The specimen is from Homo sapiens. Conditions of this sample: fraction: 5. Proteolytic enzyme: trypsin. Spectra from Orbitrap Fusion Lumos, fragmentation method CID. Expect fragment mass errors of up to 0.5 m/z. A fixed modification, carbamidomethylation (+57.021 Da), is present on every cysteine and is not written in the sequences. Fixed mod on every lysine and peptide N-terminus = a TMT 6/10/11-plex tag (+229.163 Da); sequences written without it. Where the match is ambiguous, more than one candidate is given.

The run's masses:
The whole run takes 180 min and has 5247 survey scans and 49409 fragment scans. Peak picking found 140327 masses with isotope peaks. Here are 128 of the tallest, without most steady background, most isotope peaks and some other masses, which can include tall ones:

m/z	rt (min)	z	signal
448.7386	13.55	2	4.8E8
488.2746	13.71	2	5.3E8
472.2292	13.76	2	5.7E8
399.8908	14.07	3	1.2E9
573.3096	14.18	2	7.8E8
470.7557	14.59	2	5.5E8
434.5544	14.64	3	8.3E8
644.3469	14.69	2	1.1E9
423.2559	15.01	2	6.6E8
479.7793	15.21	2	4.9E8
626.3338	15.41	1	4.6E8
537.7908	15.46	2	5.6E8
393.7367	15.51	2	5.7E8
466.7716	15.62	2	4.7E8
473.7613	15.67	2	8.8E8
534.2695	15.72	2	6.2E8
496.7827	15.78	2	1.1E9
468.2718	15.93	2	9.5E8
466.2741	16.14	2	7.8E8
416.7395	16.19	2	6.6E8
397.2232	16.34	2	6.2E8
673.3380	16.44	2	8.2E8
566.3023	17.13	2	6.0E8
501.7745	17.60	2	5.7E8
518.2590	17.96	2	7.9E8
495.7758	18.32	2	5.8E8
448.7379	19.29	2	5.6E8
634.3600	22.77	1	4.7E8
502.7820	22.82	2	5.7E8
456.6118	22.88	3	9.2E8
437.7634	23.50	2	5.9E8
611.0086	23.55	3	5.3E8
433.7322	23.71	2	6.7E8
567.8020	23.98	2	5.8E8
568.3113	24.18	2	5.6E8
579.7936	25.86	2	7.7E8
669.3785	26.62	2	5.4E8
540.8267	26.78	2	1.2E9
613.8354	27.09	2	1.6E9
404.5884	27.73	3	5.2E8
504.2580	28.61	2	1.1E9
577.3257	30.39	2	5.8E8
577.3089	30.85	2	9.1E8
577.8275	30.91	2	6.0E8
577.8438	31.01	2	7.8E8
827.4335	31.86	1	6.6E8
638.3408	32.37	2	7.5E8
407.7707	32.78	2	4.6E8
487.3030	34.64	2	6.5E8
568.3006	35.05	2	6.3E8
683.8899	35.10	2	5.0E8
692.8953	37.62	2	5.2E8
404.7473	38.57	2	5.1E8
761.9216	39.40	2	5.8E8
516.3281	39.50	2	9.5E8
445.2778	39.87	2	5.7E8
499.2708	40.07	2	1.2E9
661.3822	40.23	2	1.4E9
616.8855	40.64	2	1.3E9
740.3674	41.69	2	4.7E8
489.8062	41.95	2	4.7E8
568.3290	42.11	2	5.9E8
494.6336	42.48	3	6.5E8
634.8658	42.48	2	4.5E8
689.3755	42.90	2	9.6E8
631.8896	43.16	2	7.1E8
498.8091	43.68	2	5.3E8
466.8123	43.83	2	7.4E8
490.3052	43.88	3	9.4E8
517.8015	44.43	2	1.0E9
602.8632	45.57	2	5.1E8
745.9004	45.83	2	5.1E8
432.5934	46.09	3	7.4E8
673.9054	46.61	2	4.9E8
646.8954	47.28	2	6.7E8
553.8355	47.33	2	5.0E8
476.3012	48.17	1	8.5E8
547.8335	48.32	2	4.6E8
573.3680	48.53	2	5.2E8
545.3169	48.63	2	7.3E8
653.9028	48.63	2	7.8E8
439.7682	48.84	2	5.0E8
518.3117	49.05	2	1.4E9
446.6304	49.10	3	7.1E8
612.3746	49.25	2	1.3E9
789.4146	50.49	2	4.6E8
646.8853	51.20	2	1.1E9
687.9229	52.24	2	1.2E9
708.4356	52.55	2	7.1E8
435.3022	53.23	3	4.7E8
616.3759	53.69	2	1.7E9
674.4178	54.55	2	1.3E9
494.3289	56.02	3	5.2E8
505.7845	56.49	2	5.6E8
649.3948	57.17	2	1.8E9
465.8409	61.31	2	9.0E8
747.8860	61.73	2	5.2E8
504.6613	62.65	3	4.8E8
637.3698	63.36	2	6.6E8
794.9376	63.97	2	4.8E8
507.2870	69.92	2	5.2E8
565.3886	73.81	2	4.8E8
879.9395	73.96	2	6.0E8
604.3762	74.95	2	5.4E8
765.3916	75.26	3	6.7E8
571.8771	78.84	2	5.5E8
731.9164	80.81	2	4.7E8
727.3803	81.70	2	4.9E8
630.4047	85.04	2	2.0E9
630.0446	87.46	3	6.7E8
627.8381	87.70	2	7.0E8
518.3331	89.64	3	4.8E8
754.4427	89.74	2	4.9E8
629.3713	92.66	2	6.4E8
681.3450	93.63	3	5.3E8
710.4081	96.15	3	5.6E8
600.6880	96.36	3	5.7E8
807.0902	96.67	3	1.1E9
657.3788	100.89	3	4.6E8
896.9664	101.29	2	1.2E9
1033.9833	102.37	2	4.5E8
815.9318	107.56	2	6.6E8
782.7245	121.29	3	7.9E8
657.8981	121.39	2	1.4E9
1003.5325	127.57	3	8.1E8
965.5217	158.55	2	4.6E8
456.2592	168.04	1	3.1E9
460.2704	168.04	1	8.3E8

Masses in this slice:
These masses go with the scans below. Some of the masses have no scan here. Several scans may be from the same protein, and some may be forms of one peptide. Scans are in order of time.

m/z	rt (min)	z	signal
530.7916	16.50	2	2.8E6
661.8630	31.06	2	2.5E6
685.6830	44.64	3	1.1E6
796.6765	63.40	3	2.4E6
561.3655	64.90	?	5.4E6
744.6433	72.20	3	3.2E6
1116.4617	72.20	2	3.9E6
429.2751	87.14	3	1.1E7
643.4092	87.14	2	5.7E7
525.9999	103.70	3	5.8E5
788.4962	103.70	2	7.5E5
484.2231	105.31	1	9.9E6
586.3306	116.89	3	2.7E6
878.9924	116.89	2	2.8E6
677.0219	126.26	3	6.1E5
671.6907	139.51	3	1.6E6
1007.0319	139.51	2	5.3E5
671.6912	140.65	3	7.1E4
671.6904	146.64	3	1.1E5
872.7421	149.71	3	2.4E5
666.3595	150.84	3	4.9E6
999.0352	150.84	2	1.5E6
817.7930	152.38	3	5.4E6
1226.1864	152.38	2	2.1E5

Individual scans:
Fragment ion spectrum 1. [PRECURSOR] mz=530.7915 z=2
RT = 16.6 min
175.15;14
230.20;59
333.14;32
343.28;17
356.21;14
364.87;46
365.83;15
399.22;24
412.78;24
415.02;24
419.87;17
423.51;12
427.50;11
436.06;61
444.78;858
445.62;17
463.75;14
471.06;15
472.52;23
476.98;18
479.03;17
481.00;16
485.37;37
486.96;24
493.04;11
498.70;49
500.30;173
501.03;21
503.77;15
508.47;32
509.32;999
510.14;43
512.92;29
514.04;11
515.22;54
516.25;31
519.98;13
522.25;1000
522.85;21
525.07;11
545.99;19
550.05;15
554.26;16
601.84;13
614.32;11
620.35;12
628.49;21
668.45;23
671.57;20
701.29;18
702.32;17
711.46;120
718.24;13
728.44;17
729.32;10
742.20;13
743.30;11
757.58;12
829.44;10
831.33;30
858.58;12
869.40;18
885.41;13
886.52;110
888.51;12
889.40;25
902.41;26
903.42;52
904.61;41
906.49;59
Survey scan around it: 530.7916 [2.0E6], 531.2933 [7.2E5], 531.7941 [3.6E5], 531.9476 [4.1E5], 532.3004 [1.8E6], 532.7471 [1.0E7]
Match: none found

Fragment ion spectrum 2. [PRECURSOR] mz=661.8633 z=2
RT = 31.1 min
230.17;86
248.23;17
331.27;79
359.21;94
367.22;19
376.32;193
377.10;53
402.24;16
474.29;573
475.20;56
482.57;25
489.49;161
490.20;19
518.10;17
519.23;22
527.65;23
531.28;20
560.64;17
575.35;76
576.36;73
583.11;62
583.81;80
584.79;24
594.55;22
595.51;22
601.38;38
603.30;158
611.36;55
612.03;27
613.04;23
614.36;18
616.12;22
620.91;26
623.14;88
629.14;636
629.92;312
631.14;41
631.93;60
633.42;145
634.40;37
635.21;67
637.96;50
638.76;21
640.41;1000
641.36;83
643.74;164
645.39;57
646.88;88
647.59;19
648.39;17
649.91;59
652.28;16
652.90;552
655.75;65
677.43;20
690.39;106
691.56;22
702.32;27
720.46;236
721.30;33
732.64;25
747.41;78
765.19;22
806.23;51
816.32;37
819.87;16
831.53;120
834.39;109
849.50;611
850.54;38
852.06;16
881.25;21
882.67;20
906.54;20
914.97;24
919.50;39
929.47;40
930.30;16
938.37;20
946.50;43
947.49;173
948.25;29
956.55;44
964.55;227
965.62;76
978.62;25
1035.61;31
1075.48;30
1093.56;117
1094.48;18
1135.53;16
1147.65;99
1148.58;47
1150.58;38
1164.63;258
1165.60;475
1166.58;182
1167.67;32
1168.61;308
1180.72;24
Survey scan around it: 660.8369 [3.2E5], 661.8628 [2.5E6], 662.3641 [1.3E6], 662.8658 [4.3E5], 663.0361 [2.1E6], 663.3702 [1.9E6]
Match: EDESGSLK
How sure: confident, 99%
Ions assigned: 331.27 = a(1); 359.21 = b(1); 376.32 = y(1); 474.29 = b(2); 475.20 = b(2) 13C; 489.49 = y(2); 575.35 = a(3); 603.30 = b(3); 633.42 = y(4); 634.40 = y(4) 13C; 652.90 = precursor-H2O²⁺; 690.39 = b(4); 691.56 = b(4) 13C; 720.46 = y(5); 721.30 = y(5) 13C; 747.41 = b(5); 816.32 = b(6)-H2O; 831.53 = y(6)-H2O; 834.39 = b(6); 849.50 = y(6); 850.54 = y(6) 13C; 919.50 = a(7); 929.47 = b(7)-H2O; 930.30 = b(7)-H2O 13C; 946.50 = y(7)-H2O; 947.49 = b(7); 964.55 = y(7); 965.62 = y(7) 13C

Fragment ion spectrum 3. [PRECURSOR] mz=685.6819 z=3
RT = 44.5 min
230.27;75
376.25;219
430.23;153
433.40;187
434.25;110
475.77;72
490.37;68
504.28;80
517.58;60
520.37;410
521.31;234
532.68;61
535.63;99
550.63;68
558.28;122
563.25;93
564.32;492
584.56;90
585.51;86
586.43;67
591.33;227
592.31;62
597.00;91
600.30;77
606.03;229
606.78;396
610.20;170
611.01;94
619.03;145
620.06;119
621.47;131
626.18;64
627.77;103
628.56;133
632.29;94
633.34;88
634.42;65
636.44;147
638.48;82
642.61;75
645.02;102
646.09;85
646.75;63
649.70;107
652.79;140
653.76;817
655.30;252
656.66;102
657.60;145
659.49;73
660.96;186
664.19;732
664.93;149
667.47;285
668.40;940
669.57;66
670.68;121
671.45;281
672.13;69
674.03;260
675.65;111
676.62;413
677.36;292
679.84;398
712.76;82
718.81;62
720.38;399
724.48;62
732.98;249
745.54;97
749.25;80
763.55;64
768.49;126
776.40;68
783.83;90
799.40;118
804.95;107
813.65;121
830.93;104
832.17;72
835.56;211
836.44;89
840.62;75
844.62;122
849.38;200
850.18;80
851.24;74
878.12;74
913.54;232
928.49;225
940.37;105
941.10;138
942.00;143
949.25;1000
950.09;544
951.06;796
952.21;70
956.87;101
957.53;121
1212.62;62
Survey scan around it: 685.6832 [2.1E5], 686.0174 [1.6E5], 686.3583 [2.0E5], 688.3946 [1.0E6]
Match: AEQLGAEGNVDESQK with a sodium ion in place of a proton (+21.982 Da); the site is not settled
How sure: fairly confident, 90%
Ions assigned: 376.25 = y(1); 430.23 = b(2); 504.28 = y(2); 558.28 = b(3); 564.32 = y(8)²⁺; 591.33 = y(3); 592.31 = y(3) 13C; 659.49 = b(11)-H2O²⁺; 664.19 = y(10)²⁺; 668.40 = b(11)²⁺; 671.45 = b(4); 679.84 = precursor-H2O³⁺; 720.38 = y(4); 732.98 = b(12)²⁺; 776.40 = b(13)²⁺; 799.40 = b(6); 813.65 = y(13)²⁺; 878.12 = y(14)²⁺; 928.49 = b(7)

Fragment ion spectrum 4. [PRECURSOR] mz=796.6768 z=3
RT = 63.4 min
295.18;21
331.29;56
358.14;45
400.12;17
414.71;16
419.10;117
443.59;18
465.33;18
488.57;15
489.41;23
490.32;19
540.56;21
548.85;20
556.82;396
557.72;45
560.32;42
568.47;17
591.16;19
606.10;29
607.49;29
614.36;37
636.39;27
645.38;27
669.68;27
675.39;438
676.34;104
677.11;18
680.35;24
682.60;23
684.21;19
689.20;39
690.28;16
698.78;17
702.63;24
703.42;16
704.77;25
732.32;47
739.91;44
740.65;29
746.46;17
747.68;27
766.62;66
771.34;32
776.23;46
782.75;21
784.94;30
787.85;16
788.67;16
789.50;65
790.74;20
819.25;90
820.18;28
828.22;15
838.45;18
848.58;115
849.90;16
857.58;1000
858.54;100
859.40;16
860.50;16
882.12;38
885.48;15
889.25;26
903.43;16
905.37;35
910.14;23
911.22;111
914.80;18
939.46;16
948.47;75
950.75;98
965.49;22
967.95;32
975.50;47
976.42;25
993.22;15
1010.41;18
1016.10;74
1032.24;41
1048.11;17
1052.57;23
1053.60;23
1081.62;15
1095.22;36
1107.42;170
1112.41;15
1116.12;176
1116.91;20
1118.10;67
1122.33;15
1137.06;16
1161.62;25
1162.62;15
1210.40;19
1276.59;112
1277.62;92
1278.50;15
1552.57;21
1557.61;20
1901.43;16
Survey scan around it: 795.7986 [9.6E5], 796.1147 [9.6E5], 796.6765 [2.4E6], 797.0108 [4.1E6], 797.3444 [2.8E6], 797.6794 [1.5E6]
Match: QMADGGWGEDFESCEERR
How sure: confident, 99%
Ions assigned: 295.18 = y(4)²⁺; 331.29 = y(2); 358.14 = b(1); 419.10 = y(6)²⁺; 489.41 = b(2); 556.82 = y(8)²⁺; 560.32 = b(3); 614.36 = y(9)²⁺; 675.39 = b(4); 676.34 = b(4) 13C; 771.34 = b(6)-H2O; 789.50 = b(6); 848.58 = y(14)-H2O²⁺; 857.58 = y(14)²⁺; 948.47 = y(7)-NH3; 950.75 = y(16)²⁺; 965.49 = y(7); 975.50 = b(7); 976.42 = b(7) 13C; 1016.10 = y(17)²⁺; 1107.42 = b(17)²⁺; 1161.62 = b(9); 1162.62 = b(9) 13C; 1276.59 = b(10); 1277.62 = b(10) 13C; 1552.57 = b(12)

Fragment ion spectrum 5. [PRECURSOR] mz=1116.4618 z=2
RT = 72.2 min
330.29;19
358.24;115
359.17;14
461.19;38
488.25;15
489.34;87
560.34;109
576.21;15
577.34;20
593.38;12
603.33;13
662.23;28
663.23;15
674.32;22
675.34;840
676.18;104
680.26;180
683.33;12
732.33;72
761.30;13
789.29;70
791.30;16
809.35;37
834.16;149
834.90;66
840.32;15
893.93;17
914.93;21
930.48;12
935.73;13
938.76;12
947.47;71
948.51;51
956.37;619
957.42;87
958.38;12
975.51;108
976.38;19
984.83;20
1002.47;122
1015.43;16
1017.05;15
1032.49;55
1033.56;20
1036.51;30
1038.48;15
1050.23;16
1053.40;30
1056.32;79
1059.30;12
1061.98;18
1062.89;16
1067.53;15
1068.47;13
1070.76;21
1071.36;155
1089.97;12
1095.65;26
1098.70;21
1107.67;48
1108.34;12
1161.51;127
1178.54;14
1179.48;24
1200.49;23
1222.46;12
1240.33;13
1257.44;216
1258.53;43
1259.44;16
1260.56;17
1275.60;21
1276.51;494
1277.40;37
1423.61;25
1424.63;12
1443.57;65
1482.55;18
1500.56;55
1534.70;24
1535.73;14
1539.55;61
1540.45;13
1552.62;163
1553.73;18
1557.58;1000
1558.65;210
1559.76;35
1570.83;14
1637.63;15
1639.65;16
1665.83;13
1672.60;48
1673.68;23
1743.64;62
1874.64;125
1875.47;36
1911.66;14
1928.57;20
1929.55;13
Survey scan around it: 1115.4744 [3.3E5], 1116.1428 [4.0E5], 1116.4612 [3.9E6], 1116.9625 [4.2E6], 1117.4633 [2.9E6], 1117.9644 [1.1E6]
Against scan 4, this peptide measures about 156.10 Da lighter. The peaks in common include scan 4's b(2), b(3), b(4), b(6), b(7), b(9), b(10) and b(12). Shifted by that mass: that scan's y(7) to 809.35 (y(6) here).
Match: QMADGGWGEDFESCEER
How sure: confident, 99%
Ions assigned: 358.24 = b(1); 359.17 = b(1) 13C; 461.19 = a(2); 489.34 = b(2); 560.34 = b(3); 662.23 = y(5)-H2O; 675.34 = b(4); 676.18 = b(4) 13C; 680.26 = y(5); 732.33 = b(5); 789.29 = b(6); 809.35 = y(6); 947.47 = a(7); 956.37 = y(7); 975.51 = b(7); 976.38 = b(7) 13C; 1032.49 = b(8); 1033.56 = b(8) 13C; 1053.40 = y(8)-H2O; 1071.36 = y(8); 1107.67 = precursor-H2O²⁺; 1161.51 = b(9); 1200.49 = y(9); 1257.44 = y(10); 1276.51 = b(10); 1277.40 = b(10) 13C; 1423.61 = b(11); 1424.63 = b(11) 13C; 1443.57 = y(11); 1500.56 = y(12); 1534.70 = b(12)-H2O; 1535.73 = b(12)-H2O 13C; 1539.55 = y(13)-H2O; 1540.45 = y(13)-H2O 13C; 1552.62 = b(12); 1553.73 = b(12) 13C; 1557.58 = y(13); 1558.65 = y(13) 13C; 1639.65 = b(13); 1672.60 = y(14); 1673.68 = y(14) 13C; 1743.64 = y(15); 1874.64 = y(16); 1875.47 = y(16) 13C

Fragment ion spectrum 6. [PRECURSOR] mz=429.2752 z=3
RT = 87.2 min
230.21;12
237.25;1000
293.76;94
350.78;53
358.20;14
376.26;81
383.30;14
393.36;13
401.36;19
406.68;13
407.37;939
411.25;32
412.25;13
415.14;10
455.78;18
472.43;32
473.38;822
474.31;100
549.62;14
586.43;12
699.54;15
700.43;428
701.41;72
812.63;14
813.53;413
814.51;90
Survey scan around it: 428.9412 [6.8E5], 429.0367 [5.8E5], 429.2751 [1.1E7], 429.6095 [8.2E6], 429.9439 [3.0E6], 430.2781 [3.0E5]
Match: IEVEIPK
How sure: confident, 99%
Ions assigned: 237.25 = y(2)²⁺; 293.76 = y(3)²⁺; 350.78 = b(4)²⁺; 376.26 = y(1); 407.37 = b(5)²⁺; 473.38 = y(2); 474.31 = y(2) 13C; 700.43 = b(4); 701.41 = b(4) 13C; 813.53 = b(5)

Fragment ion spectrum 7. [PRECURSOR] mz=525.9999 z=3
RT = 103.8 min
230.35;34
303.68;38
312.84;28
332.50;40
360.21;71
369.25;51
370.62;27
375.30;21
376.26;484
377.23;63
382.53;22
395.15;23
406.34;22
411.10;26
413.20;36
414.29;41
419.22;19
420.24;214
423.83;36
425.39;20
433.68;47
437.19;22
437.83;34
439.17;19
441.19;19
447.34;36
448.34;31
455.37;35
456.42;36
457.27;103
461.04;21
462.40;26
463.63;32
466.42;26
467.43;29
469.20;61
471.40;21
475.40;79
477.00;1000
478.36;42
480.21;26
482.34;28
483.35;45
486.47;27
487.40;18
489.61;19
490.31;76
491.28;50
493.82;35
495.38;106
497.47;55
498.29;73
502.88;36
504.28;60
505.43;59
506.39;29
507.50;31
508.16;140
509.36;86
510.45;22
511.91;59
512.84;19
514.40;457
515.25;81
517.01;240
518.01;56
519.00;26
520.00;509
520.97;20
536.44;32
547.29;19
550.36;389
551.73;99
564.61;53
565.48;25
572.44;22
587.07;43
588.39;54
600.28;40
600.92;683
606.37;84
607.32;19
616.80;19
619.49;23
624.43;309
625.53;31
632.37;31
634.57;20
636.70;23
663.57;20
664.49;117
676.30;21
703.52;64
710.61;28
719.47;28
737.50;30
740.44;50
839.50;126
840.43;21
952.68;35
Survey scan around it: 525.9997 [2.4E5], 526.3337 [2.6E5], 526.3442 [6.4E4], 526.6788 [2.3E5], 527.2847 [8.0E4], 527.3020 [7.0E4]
Match: ITGAPAVIFTK
How sure: confident, 98%
Ions assigned: 376.26 = y(1); 377.23 = y(1) 13C; 420.24 = b(7)²⁺; 477.00 = b(8)²⁺; 520.00 = precursor-H2O³⁺; 550.36 = b(9)²⁺; 572.44 = b(4); 600.92 = b(10)²⁺; 606.37 = y(3)-H2O; 607.32 = y(3)-H2O 13C; 624.43 = y(3); 625.53 = y(3) 13C; 737.50 = y(4); 740.44 = b(6); 839.50 = b(7); 840.43 = b(7) 13C; 952.68 = b(8)

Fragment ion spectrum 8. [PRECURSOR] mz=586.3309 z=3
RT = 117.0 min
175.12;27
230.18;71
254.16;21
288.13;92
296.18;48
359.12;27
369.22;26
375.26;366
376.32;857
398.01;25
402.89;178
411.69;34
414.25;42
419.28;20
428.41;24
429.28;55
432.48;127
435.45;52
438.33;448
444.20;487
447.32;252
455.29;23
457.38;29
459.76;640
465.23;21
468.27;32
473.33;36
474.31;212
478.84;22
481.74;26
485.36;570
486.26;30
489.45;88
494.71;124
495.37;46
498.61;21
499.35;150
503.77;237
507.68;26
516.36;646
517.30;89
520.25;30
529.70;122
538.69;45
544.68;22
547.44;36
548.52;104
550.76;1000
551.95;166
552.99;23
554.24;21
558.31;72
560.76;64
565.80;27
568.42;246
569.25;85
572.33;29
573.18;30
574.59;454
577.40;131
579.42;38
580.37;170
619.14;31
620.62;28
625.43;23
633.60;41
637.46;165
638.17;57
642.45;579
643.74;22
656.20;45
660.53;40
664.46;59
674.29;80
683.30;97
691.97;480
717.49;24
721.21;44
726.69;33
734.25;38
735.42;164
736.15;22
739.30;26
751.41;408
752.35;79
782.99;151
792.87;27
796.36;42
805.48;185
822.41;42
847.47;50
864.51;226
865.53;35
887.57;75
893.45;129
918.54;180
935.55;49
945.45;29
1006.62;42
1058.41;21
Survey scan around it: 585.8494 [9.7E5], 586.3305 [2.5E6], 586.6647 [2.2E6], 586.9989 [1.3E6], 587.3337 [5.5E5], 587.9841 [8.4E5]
Match: STVFGTALNYVSLR
How sure: confident, 99%
Ions assigned: 175.12 = y(1); 288.13 = y(2); 375.26 = y(3); 376.32 = y(6)²⁺; 438.33 = b(7)-H2O²⁺; 447.32 = b(7)²⁺; 468.27 = y(8)²⁺; 474.31 = y(4); 494.71 = b(8)-H2O²⁺; 499.35 = b(3)-H2O; 503.77 = b(8)²⁺; 547.44 = y(10)²⁺; 580.37 = precursor-H2O³⁺; 637.46 = y(5); 642.45 = b(10)²⁺; 664.46 = b(4); 691.97 = b(11)²⁺; 735.42 = b(12)²⁺; 751.41 = y(6); 752.35 = y(6) 13C; 782.99 = b(13)-H2O²⁺; 805.48 = b(6)-NH3; 822.41 = b(6); 864.51 = y(7); 865.53 = y(7) 13C; 893.45 = b(7); 918.54 = y(8)-NH3; 935.55 = y(8); 1006.62 = b(8)

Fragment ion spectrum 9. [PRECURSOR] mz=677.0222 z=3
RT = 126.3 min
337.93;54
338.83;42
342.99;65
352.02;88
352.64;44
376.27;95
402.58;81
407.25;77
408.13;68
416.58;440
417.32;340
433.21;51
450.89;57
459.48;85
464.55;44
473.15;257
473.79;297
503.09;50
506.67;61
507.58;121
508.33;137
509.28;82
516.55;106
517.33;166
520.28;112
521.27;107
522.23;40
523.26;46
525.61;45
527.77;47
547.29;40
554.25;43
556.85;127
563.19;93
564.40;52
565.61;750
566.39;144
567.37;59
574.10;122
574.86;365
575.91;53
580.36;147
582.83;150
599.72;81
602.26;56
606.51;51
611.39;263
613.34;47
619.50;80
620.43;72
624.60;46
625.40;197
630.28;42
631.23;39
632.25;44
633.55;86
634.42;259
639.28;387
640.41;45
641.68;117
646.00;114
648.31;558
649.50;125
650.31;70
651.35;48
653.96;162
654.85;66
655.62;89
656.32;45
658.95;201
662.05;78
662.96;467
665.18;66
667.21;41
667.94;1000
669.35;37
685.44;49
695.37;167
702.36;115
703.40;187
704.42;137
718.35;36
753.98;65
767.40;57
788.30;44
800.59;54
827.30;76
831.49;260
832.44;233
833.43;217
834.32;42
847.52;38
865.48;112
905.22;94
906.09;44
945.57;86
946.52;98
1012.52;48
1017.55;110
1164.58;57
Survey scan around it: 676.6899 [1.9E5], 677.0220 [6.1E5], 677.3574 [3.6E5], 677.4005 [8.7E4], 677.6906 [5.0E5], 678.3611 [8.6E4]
Match: IPDYLWM[Oxidation]GLDGM[Oxidation]K
How sure: fairly confident, 90%
Ions assigned: 376.27 = y(1); 433.21 = y(6)²⁺; 523.26 = y(2); 580.36 = y(3); 582.83 = b(7)²⁺; 599.72 = y(8)²⁺; 611.39 = b(8)²⁺; 656.32 = y(9)²⁺; 658.95 = b(9)-H2O²⁺; 667.94 = b(9)²⁺; 695.37 = y(4); 718.35 = b(4); 831.49 = b(5); 865.48 = y(6); 1012.52 = y(7); 1017.55 = b(6); 1164.58 = b(7)

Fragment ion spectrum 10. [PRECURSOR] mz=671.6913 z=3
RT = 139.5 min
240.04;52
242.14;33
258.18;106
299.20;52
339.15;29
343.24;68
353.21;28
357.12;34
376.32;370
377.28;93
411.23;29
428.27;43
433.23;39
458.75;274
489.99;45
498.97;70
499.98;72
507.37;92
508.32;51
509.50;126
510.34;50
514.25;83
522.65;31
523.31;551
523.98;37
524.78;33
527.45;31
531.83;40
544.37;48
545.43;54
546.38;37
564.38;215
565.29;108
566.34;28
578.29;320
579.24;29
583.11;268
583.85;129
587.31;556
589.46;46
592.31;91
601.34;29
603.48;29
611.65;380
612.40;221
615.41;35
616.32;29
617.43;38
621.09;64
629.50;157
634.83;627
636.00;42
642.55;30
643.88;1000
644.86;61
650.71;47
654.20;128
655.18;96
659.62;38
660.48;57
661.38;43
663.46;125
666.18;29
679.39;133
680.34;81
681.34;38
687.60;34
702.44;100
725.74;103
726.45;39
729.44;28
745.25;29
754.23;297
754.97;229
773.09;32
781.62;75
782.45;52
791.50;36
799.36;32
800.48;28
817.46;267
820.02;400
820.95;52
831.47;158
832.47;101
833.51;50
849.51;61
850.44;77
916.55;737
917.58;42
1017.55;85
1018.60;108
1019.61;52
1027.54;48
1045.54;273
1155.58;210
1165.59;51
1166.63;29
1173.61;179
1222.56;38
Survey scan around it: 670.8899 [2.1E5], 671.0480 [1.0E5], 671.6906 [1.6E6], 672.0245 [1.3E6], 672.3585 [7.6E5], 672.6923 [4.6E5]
Against scan 9, this peptide measures about 15.99 Da lighter. Shared peaks include that scan's b(5), b(6), b(8)²⁺ and y(1). Shifted by that mass: that scan's y(2) to 507.37, y(3) to 564.38, y(4) to 679.39, y(6) to 849.51.
Match: IPDYLWM[Oxidation]GLDGMK
How sure: fairly confident, 90%
Ions assigned: 343.24 = b(1); 376.32 = y(1); 377.28 = y(1) 13C; 498.97 = y(7)²⁺; 507.37 = y(2); 509.50 = b(6)²⁺; 527.45 = a(3); 564.38 = y(3); 565.29 = y(3) 13C; 583.11 = b(7)²⁺ or y(8)-H2O²⁺; 611.65 = b(8)²⁺; 679.39 = y(4); 725.74 = b(10)²⁺; 754.23 = b(11)²⁺; 831.47 = b(5); 832.47 = b(5) 13C; 849.51 = y(6); 1017.55 = b(6)

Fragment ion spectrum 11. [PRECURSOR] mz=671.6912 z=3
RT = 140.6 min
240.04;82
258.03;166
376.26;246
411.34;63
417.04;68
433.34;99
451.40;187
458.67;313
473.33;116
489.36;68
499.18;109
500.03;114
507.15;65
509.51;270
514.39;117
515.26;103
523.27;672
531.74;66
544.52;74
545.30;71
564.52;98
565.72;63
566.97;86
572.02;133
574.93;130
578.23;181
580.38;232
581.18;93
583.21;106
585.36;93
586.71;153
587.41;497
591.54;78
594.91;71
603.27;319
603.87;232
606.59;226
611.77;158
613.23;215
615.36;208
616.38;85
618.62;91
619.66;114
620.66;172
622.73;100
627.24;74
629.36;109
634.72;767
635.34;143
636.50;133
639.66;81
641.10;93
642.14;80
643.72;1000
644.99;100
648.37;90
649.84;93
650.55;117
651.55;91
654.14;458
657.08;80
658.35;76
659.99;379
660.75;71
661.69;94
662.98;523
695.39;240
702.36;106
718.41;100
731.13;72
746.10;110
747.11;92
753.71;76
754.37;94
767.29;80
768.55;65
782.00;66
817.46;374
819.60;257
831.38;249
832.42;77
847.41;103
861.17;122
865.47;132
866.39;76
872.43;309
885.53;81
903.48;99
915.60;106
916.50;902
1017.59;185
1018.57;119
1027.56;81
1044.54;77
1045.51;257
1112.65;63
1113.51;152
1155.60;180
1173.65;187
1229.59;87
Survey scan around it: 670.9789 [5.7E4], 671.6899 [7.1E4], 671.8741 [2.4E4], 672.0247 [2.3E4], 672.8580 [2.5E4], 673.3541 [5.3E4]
Same precursor as scan 10. A modification may sit on another residue here, which would move the fragments between the two sites. Shared peaks include that scan's b(5), b(6), b(6)²⁺ and y(1).
Match: IPDYLWMGLDGM[Oxidation]K
How sure: fairly confident, 90%
Ions assigned: 376.26 = y(1); 433.34 = y(6)²⁺; 509.51 = b(6)²⁺; 523.27 = y(2); 574.93 = b(7)²⁺; 580.38 = y(3); 603.27 = b(8)²⁺; 648.37 = y(9)²⁺; 659.99 = b(9)²⁺; 695.39 = y(4); 718.41 = b(4); 746.10 = b(11)²⁺; 819.60 = b(12)²⁺; 831.38 = b(5); 832.42 = b(5) 13C; 865.47 = y(6); 866.39 = y(6) 13C; 1017.59 = b(6); 1018.57 = b(6) 13C

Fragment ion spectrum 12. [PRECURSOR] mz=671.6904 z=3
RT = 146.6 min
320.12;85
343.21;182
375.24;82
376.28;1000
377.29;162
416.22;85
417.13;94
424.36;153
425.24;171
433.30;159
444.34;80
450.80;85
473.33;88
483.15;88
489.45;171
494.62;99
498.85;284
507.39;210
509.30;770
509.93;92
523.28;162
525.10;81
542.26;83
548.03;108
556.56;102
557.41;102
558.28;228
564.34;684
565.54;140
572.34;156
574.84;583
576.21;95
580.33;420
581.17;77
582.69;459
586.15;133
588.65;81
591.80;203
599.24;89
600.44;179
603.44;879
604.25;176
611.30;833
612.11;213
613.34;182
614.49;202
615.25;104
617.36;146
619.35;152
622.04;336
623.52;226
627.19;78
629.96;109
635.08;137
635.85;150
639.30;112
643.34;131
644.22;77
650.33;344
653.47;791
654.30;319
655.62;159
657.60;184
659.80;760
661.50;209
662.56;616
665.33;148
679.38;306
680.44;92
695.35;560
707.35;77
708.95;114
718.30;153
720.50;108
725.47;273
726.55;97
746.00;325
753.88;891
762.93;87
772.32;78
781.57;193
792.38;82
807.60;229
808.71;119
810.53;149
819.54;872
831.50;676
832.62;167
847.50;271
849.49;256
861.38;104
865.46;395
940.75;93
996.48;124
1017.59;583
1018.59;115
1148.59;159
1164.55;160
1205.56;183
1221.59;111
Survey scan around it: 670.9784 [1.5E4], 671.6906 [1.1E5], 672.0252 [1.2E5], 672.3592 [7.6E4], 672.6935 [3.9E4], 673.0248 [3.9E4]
Same precursor as scan 11, but 6 min later. Recurring here: scan 11's b(11)²⁺, b(12)²⁺, y(1), y(2), y(3), y(4), y(6) and y(6)²⁺.
Match: IPDYLWMGLDGM[Oxidation]K
How sure: tentative, 55%
Runners-up: IPDYLWM[Oxidation]GLDGMK (tentative, 40%)
Ions assigned under the best match: 343.21 = b(1); 376.28 = y(1); 377.29 = y(1) 13C; 433.30 = y(6)²⁺; 498.85 = y(7)²⁺; 509.30 = b(6)²⁺; 523.28 = y(2); 574.84 = b(7)²⁺; 580.33 = y(3); 581.17 = y(3) 13C; 591.80 = y(8)²⁺; 603.44 = b(8)²⁺; 659.80 = b(9)²⁺; 695.35 = y(4); 718.30 = b(4); 746.00 = b(11)²⁺; 819.54 = b(12)²⁺; 831.50 = b(5); 832.62 = b(5) 13C; 865.46 = y(6); 996.48 = y(7); 1017.59 = b(6); 1018.59 = b(6) 13C; 1148.59 = b(7); 1205.56 = b(8)

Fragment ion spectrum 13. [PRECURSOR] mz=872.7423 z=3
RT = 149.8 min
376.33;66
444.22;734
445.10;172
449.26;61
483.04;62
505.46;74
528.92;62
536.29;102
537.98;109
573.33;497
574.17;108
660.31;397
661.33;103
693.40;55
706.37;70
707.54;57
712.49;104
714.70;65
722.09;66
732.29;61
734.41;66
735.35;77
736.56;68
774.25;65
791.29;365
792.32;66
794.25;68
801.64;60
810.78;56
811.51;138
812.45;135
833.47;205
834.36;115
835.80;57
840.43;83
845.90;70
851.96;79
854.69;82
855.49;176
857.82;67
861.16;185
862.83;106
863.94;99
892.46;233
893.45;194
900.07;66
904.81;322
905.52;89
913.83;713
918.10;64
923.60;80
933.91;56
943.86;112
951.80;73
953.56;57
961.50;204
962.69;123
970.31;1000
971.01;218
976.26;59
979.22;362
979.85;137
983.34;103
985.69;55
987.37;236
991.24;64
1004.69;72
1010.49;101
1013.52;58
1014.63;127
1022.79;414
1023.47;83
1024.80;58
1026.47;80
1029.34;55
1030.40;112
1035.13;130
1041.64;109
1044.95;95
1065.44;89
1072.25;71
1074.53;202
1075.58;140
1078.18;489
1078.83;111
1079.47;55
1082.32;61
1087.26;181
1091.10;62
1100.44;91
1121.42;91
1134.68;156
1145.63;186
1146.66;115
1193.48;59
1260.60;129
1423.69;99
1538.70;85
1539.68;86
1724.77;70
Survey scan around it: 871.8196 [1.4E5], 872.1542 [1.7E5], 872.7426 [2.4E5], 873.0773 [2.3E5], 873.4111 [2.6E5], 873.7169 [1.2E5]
Match: IDEFVQLADYDWTMSEPDGR
How sure: confident, 99%
Ions assigned: 444.22 = y(4); 445.10 = y(4) 13C; 537.98 = b(7)²⁺; 573.33 = y(5); 574.17 = y(5) 13C; 660.31 = y(6); 661.33 = y(6) 13C; 706.37 = a(4); 712.49 = b(10)²⁺; 734.41 = b(4); 774.25 = y(7)-NH3; 791.29 = y(7); 792.32 = y(7) 13C; 833.47 = b(5); 834.36 = b(5) 13C; 862.83 = b(12)²⁺; 892.46 = y(8) or y(15)²⁺; 913.83 = b(13)²⁺; 961.50 = b(6); 962.69 = b(6) 13C; 979.22 = b(14)²⁺; 1013.52 = b(15)-H2O²⁺; 1022.79 = b(15)²⁺; 1074.53 = b(7); 1075.58 = b(7) 13C; 1078.18 = b(16)-H2O²⁺; 1087.26 = b(16)²⁺; 1145.63 = b(8); 1146.66 = b(8) 13C; 1193.48 = y(10); 1260.60 = b(9); 1423.69 = b(10); 1538.70 = b(11); 1539.68 = b(11) 13C; 1724.77 = b(12)

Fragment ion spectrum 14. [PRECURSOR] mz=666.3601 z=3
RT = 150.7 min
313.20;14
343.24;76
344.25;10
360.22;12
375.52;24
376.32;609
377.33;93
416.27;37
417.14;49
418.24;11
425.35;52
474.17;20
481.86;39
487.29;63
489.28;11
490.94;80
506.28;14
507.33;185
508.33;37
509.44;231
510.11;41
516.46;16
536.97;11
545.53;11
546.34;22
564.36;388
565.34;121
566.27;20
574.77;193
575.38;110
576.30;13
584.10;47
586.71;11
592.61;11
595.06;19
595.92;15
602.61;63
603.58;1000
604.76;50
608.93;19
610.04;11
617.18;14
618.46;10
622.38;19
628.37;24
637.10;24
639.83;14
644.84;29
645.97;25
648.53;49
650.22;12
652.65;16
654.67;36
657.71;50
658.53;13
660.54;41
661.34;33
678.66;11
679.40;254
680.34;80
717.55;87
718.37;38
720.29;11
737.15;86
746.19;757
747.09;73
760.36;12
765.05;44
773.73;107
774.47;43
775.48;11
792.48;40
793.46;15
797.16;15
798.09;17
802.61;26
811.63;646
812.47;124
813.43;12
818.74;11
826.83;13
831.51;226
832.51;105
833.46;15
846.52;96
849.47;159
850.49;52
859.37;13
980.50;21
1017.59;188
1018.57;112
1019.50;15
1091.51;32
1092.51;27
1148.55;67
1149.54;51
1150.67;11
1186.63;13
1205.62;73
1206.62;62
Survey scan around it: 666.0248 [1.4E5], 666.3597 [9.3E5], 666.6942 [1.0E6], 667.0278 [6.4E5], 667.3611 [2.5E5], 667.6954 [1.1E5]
Relative to scan 11, the neutral mass is about 15.99 Da lighter. Recurring here: scan 11's b(5), b(6), b(6)²⁺, b(8)²⁺, b(11)²⁺ and y(1). Shifted by that mass, divided by the ion's charge: scan 11's b(12)²⁺ to 811.63, y(2) to 507.33, y(3) to 564.36, y(4) to 679.40, y(6) to 849.47.
Match: IPDYLWMGLDGMK
How sure: confident, 99%
Ions assigned: 343.24 = b(1); 376.32 = y(1); 377.33 = y(1) 13C; 425.35 = y(6)²⁺; 490.94 = y(7)²⁺; 507.33 = y(2); 508.33 = y(2) 13C; 509.44 = b(6)²⁺; 546.34 = y(3)-H2O; 564.36 = y(3); 565.34 = y(3) 13C; 574.77 = b(7)²⁺ or y(8)-H2O²⁺; 603.58 = b(8)²⁺; 679.40 = y(4); 680.34 = y(4) 13C; 717.55 = b(10)²⁺; 737.15 = b(11)-H2O²⁺; 746.19 = b(11)²⁺; 774.47 = y(5)-H2O; 775.48 = y(5)-H2O 13C; 792.48 = y(5); 793.46 = y(5) 13C; 811.63 = b(12)²⁺; 831.51 = b(5); 832.51 = b(5) 13C; 849.47 = y(6); 850.49 = y(6) 13C; 980.50 = y(7); 1017.59 = b(6); 1018.57 = b(6) 13C; 1205.62 = b(8); 1206.62 = b(8) 13C

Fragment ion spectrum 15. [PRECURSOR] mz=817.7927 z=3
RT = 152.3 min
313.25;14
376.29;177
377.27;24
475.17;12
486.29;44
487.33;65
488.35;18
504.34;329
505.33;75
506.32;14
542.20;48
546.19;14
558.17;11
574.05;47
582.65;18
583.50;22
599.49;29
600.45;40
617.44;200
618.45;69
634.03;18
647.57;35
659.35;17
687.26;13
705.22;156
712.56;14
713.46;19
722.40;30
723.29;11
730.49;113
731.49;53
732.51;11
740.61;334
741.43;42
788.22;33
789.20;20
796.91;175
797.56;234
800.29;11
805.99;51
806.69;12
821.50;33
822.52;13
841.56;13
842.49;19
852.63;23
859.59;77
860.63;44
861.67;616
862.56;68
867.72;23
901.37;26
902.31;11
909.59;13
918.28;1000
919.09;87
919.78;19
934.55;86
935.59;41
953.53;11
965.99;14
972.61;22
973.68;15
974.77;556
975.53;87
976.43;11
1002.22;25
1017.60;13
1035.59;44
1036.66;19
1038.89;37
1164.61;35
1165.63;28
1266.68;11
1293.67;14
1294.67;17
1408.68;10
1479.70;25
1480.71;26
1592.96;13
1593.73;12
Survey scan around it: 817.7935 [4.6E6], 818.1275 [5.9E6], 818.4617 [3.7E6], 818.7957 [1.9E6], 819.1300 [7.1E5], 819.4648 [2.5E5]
Match: YITDVLTEEDALEILQK
How sure: confident, 99%
Ions assigned: 376.29 = y(1); 377.27 = y(1) 13C; 486.29 = y(2)-H2O; 504.34 = y(2); 505.33 = y(2) 13C; 574.05 = b(8)-H2O²⁺; 599.49 = y(3)-H2O; 600.45 = y(3)-NH3; 617.44 = y(3); 618.45 = y(3) 13C; 647.57 = b(9)²⁺; 705.22 = b(10)²⁺; 722.40 = b(4); 723.29 = b(4) 13C; 730.49 = y(4); 740.61 = b(11)²⁺; 796.91 = b(12)²⁺; 821.50 = b(5); 822.52 = b(5) 13C; 852.63 = b(13)-H2O²⁺; 859.59 = y(5); 860.63 = y(5) 13C; 861.67 = b(13)²⁺; 918.28 = b(14)²⁺; 934.55 = b(6); 935.59 = b(6) 13C; 972.61 = y(6); 973.68 = y(6) 13C; 974.77 = b(15)²⁺; 1035.59 = b(7); 1036.66 = b(7) 13C; 1164.61 = b(8); 1165.63 = b(8) 13C; 1293.67 = b(9); 1408.68 = b(10); 1479.70 = b(11); 1480.71 = b(11) 13C

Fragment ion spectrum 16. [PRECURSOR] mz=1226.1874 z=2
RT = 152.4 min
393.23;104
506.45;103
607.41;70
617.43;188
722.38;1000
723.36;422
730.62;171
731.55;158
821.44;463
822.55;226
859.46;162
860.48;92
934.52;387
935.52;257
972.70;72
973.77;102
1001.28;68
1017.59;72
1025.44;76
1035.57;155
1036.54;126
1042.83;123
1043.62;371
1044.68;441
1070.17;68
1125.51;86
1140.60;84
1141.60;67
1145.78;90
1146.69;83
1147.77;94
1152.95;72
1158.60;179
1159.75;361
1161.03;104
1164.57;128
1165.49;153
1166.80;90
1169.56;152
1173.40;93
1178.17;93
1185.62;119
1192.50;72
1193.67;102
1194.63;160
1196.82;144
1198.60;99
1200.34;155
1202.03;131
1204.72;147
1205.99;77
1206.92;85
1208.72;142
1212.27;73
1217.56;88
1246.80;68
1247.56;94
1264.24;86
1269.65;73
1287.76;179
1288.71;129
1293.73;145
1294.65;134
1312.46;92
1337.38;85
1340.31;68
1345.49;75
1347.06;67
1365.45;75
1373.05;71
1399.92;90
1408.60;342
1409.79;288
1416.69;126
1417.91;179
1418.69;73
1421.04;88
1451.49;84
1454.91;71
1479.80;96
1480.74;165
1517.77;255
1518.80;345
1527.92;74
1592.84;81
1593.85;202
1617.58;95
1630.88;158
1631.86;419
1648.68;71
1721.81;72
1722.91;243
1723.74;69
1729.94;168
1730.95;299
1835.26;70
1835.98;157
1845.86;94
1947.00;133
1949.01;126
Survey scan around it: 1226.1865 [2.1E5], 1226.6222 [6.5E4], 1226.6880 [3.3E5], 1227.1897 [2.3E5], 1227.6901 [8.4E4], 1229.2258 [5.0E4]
Same neutral mass as scan 15, in a different charge state and at about the same time. Shared peaks include that scan's b(8), b(9), b(10), b(11), y(3), y(4), y(5) and y(6).
Match: YITDVLTEEDALEILQK
How sure: confident, 99%
Ions assigned: 393.23 = b(1); 607.41 = b(3); 617.43 = y(3); 722.38 = b(4); 723.36 = b(4) 13C; 730.62 = y(4); 821.44 = b(5); 822.55 = b(5) 13C; 859.46 = y(5); 860.48 = y(5) 13C; 934.52 = b(6); 935.52 = b(6) 13C; 972.70 = y(6); 973.77 = y(15)²⁺; 1017.59 = b(7)-H2O; 1035.57 = b(7); 1036.54 = b(7) 13C; 1043.62 = y(7); 1158.60 = y(8); 1164.57 = b(8); 1269.65 = y(9)-H2O; 1287.76 = y(9); 1288.71 = y(9) 13C; 1293.73 = b(9); 1294.65 = b(9) 13C; 1408.60 = b(10); 1409.79 = b(10) 13C; 1416.69 = y(10); 1479.80 = b(11); 1517.77 = y(11); 1592.84 = b(12); 1630.88 = y(12); 1721.81 = b(13); 1729.94 = y(13)

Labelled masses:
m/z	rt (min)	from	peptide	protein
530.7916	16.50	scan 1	no label	-
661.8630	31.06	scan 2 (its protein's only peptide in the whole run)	EDESGSLK	GTF2H2C (or a close relative) (rests on one peptide)
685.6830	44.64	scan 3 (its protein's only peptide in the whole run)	AEQLGAEGNVDESQK + a sodium ion in place of a proton (+21.982 Da) (site open)	LUC7L (rests on one peptide)
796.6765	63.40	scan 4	QMADGGWGEDFESCEERR	LSS
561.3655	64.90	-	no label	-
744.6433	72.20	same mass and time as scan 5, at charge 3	QMADGGWGEDFESCEER	LSS
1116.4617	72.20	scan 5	QMADGGWGEDFESCEER	LSS
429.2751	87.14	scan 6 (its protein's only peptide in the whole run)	IEVEIPK	LEO1 (rests on one peptide)
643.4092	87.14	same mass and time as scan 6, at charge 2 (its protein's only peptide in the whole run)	IEVEIPK	LEO1 (rests on one peptide)
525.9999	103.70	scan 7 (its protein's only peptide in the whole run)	ITGAPAVIFTK	VPS13B (rests on one peptide)
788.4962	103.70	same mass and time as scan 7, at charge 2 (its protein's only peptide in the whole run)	ITGAPAVIFTK	VPS13B (rests on one peptide)
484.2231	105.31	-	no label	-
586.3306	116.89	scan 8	STVFGTALNYVSLR	LSS
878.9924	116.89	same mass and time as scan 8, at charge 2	STVFGTALNYVSLR	LSS
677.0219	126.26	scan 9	IPDYLWM[Oxidation]GLDGM[Oxidation]K	LSS
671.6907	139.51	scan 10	IPDYLWM[Oxidation]GLDGMK	LSS
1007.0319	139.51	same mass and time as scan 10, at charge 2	IPDYLWM[Oxidation]GLDGMK	LSS
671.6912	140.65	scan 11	IPDYLWMGLDGM[Oxidation]K	LSS
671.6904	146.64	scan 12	IPDYLWMGLDGM[Oxidation]K (site uncertain)	LSS
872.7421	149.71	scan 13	IDEFVQLADYDWTMSEPDGR	EXOC6
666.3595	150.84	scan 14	IPDYLWMGLDGMK	LSS
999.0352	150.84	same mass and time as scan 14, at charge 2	IPDYLWMGLDGMK	LSS
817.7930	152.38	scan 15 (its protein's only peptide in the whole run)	YITDVLTEEDALEILQK	ENOSF1 (rests on one peptide)
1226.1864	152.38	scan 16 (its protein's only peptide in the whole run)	YITDVLTEEDALEILQK	ENOSF1 (rests on one peptide)

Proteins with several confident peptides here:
- Scans 4, 5, 8, 9, 10, 11, 12 and 14: 4 peptides of Lanosterol synthase (LSS, P48449). These scans cover residues 149-162, 365-377 and 623-640 of its 732 residues.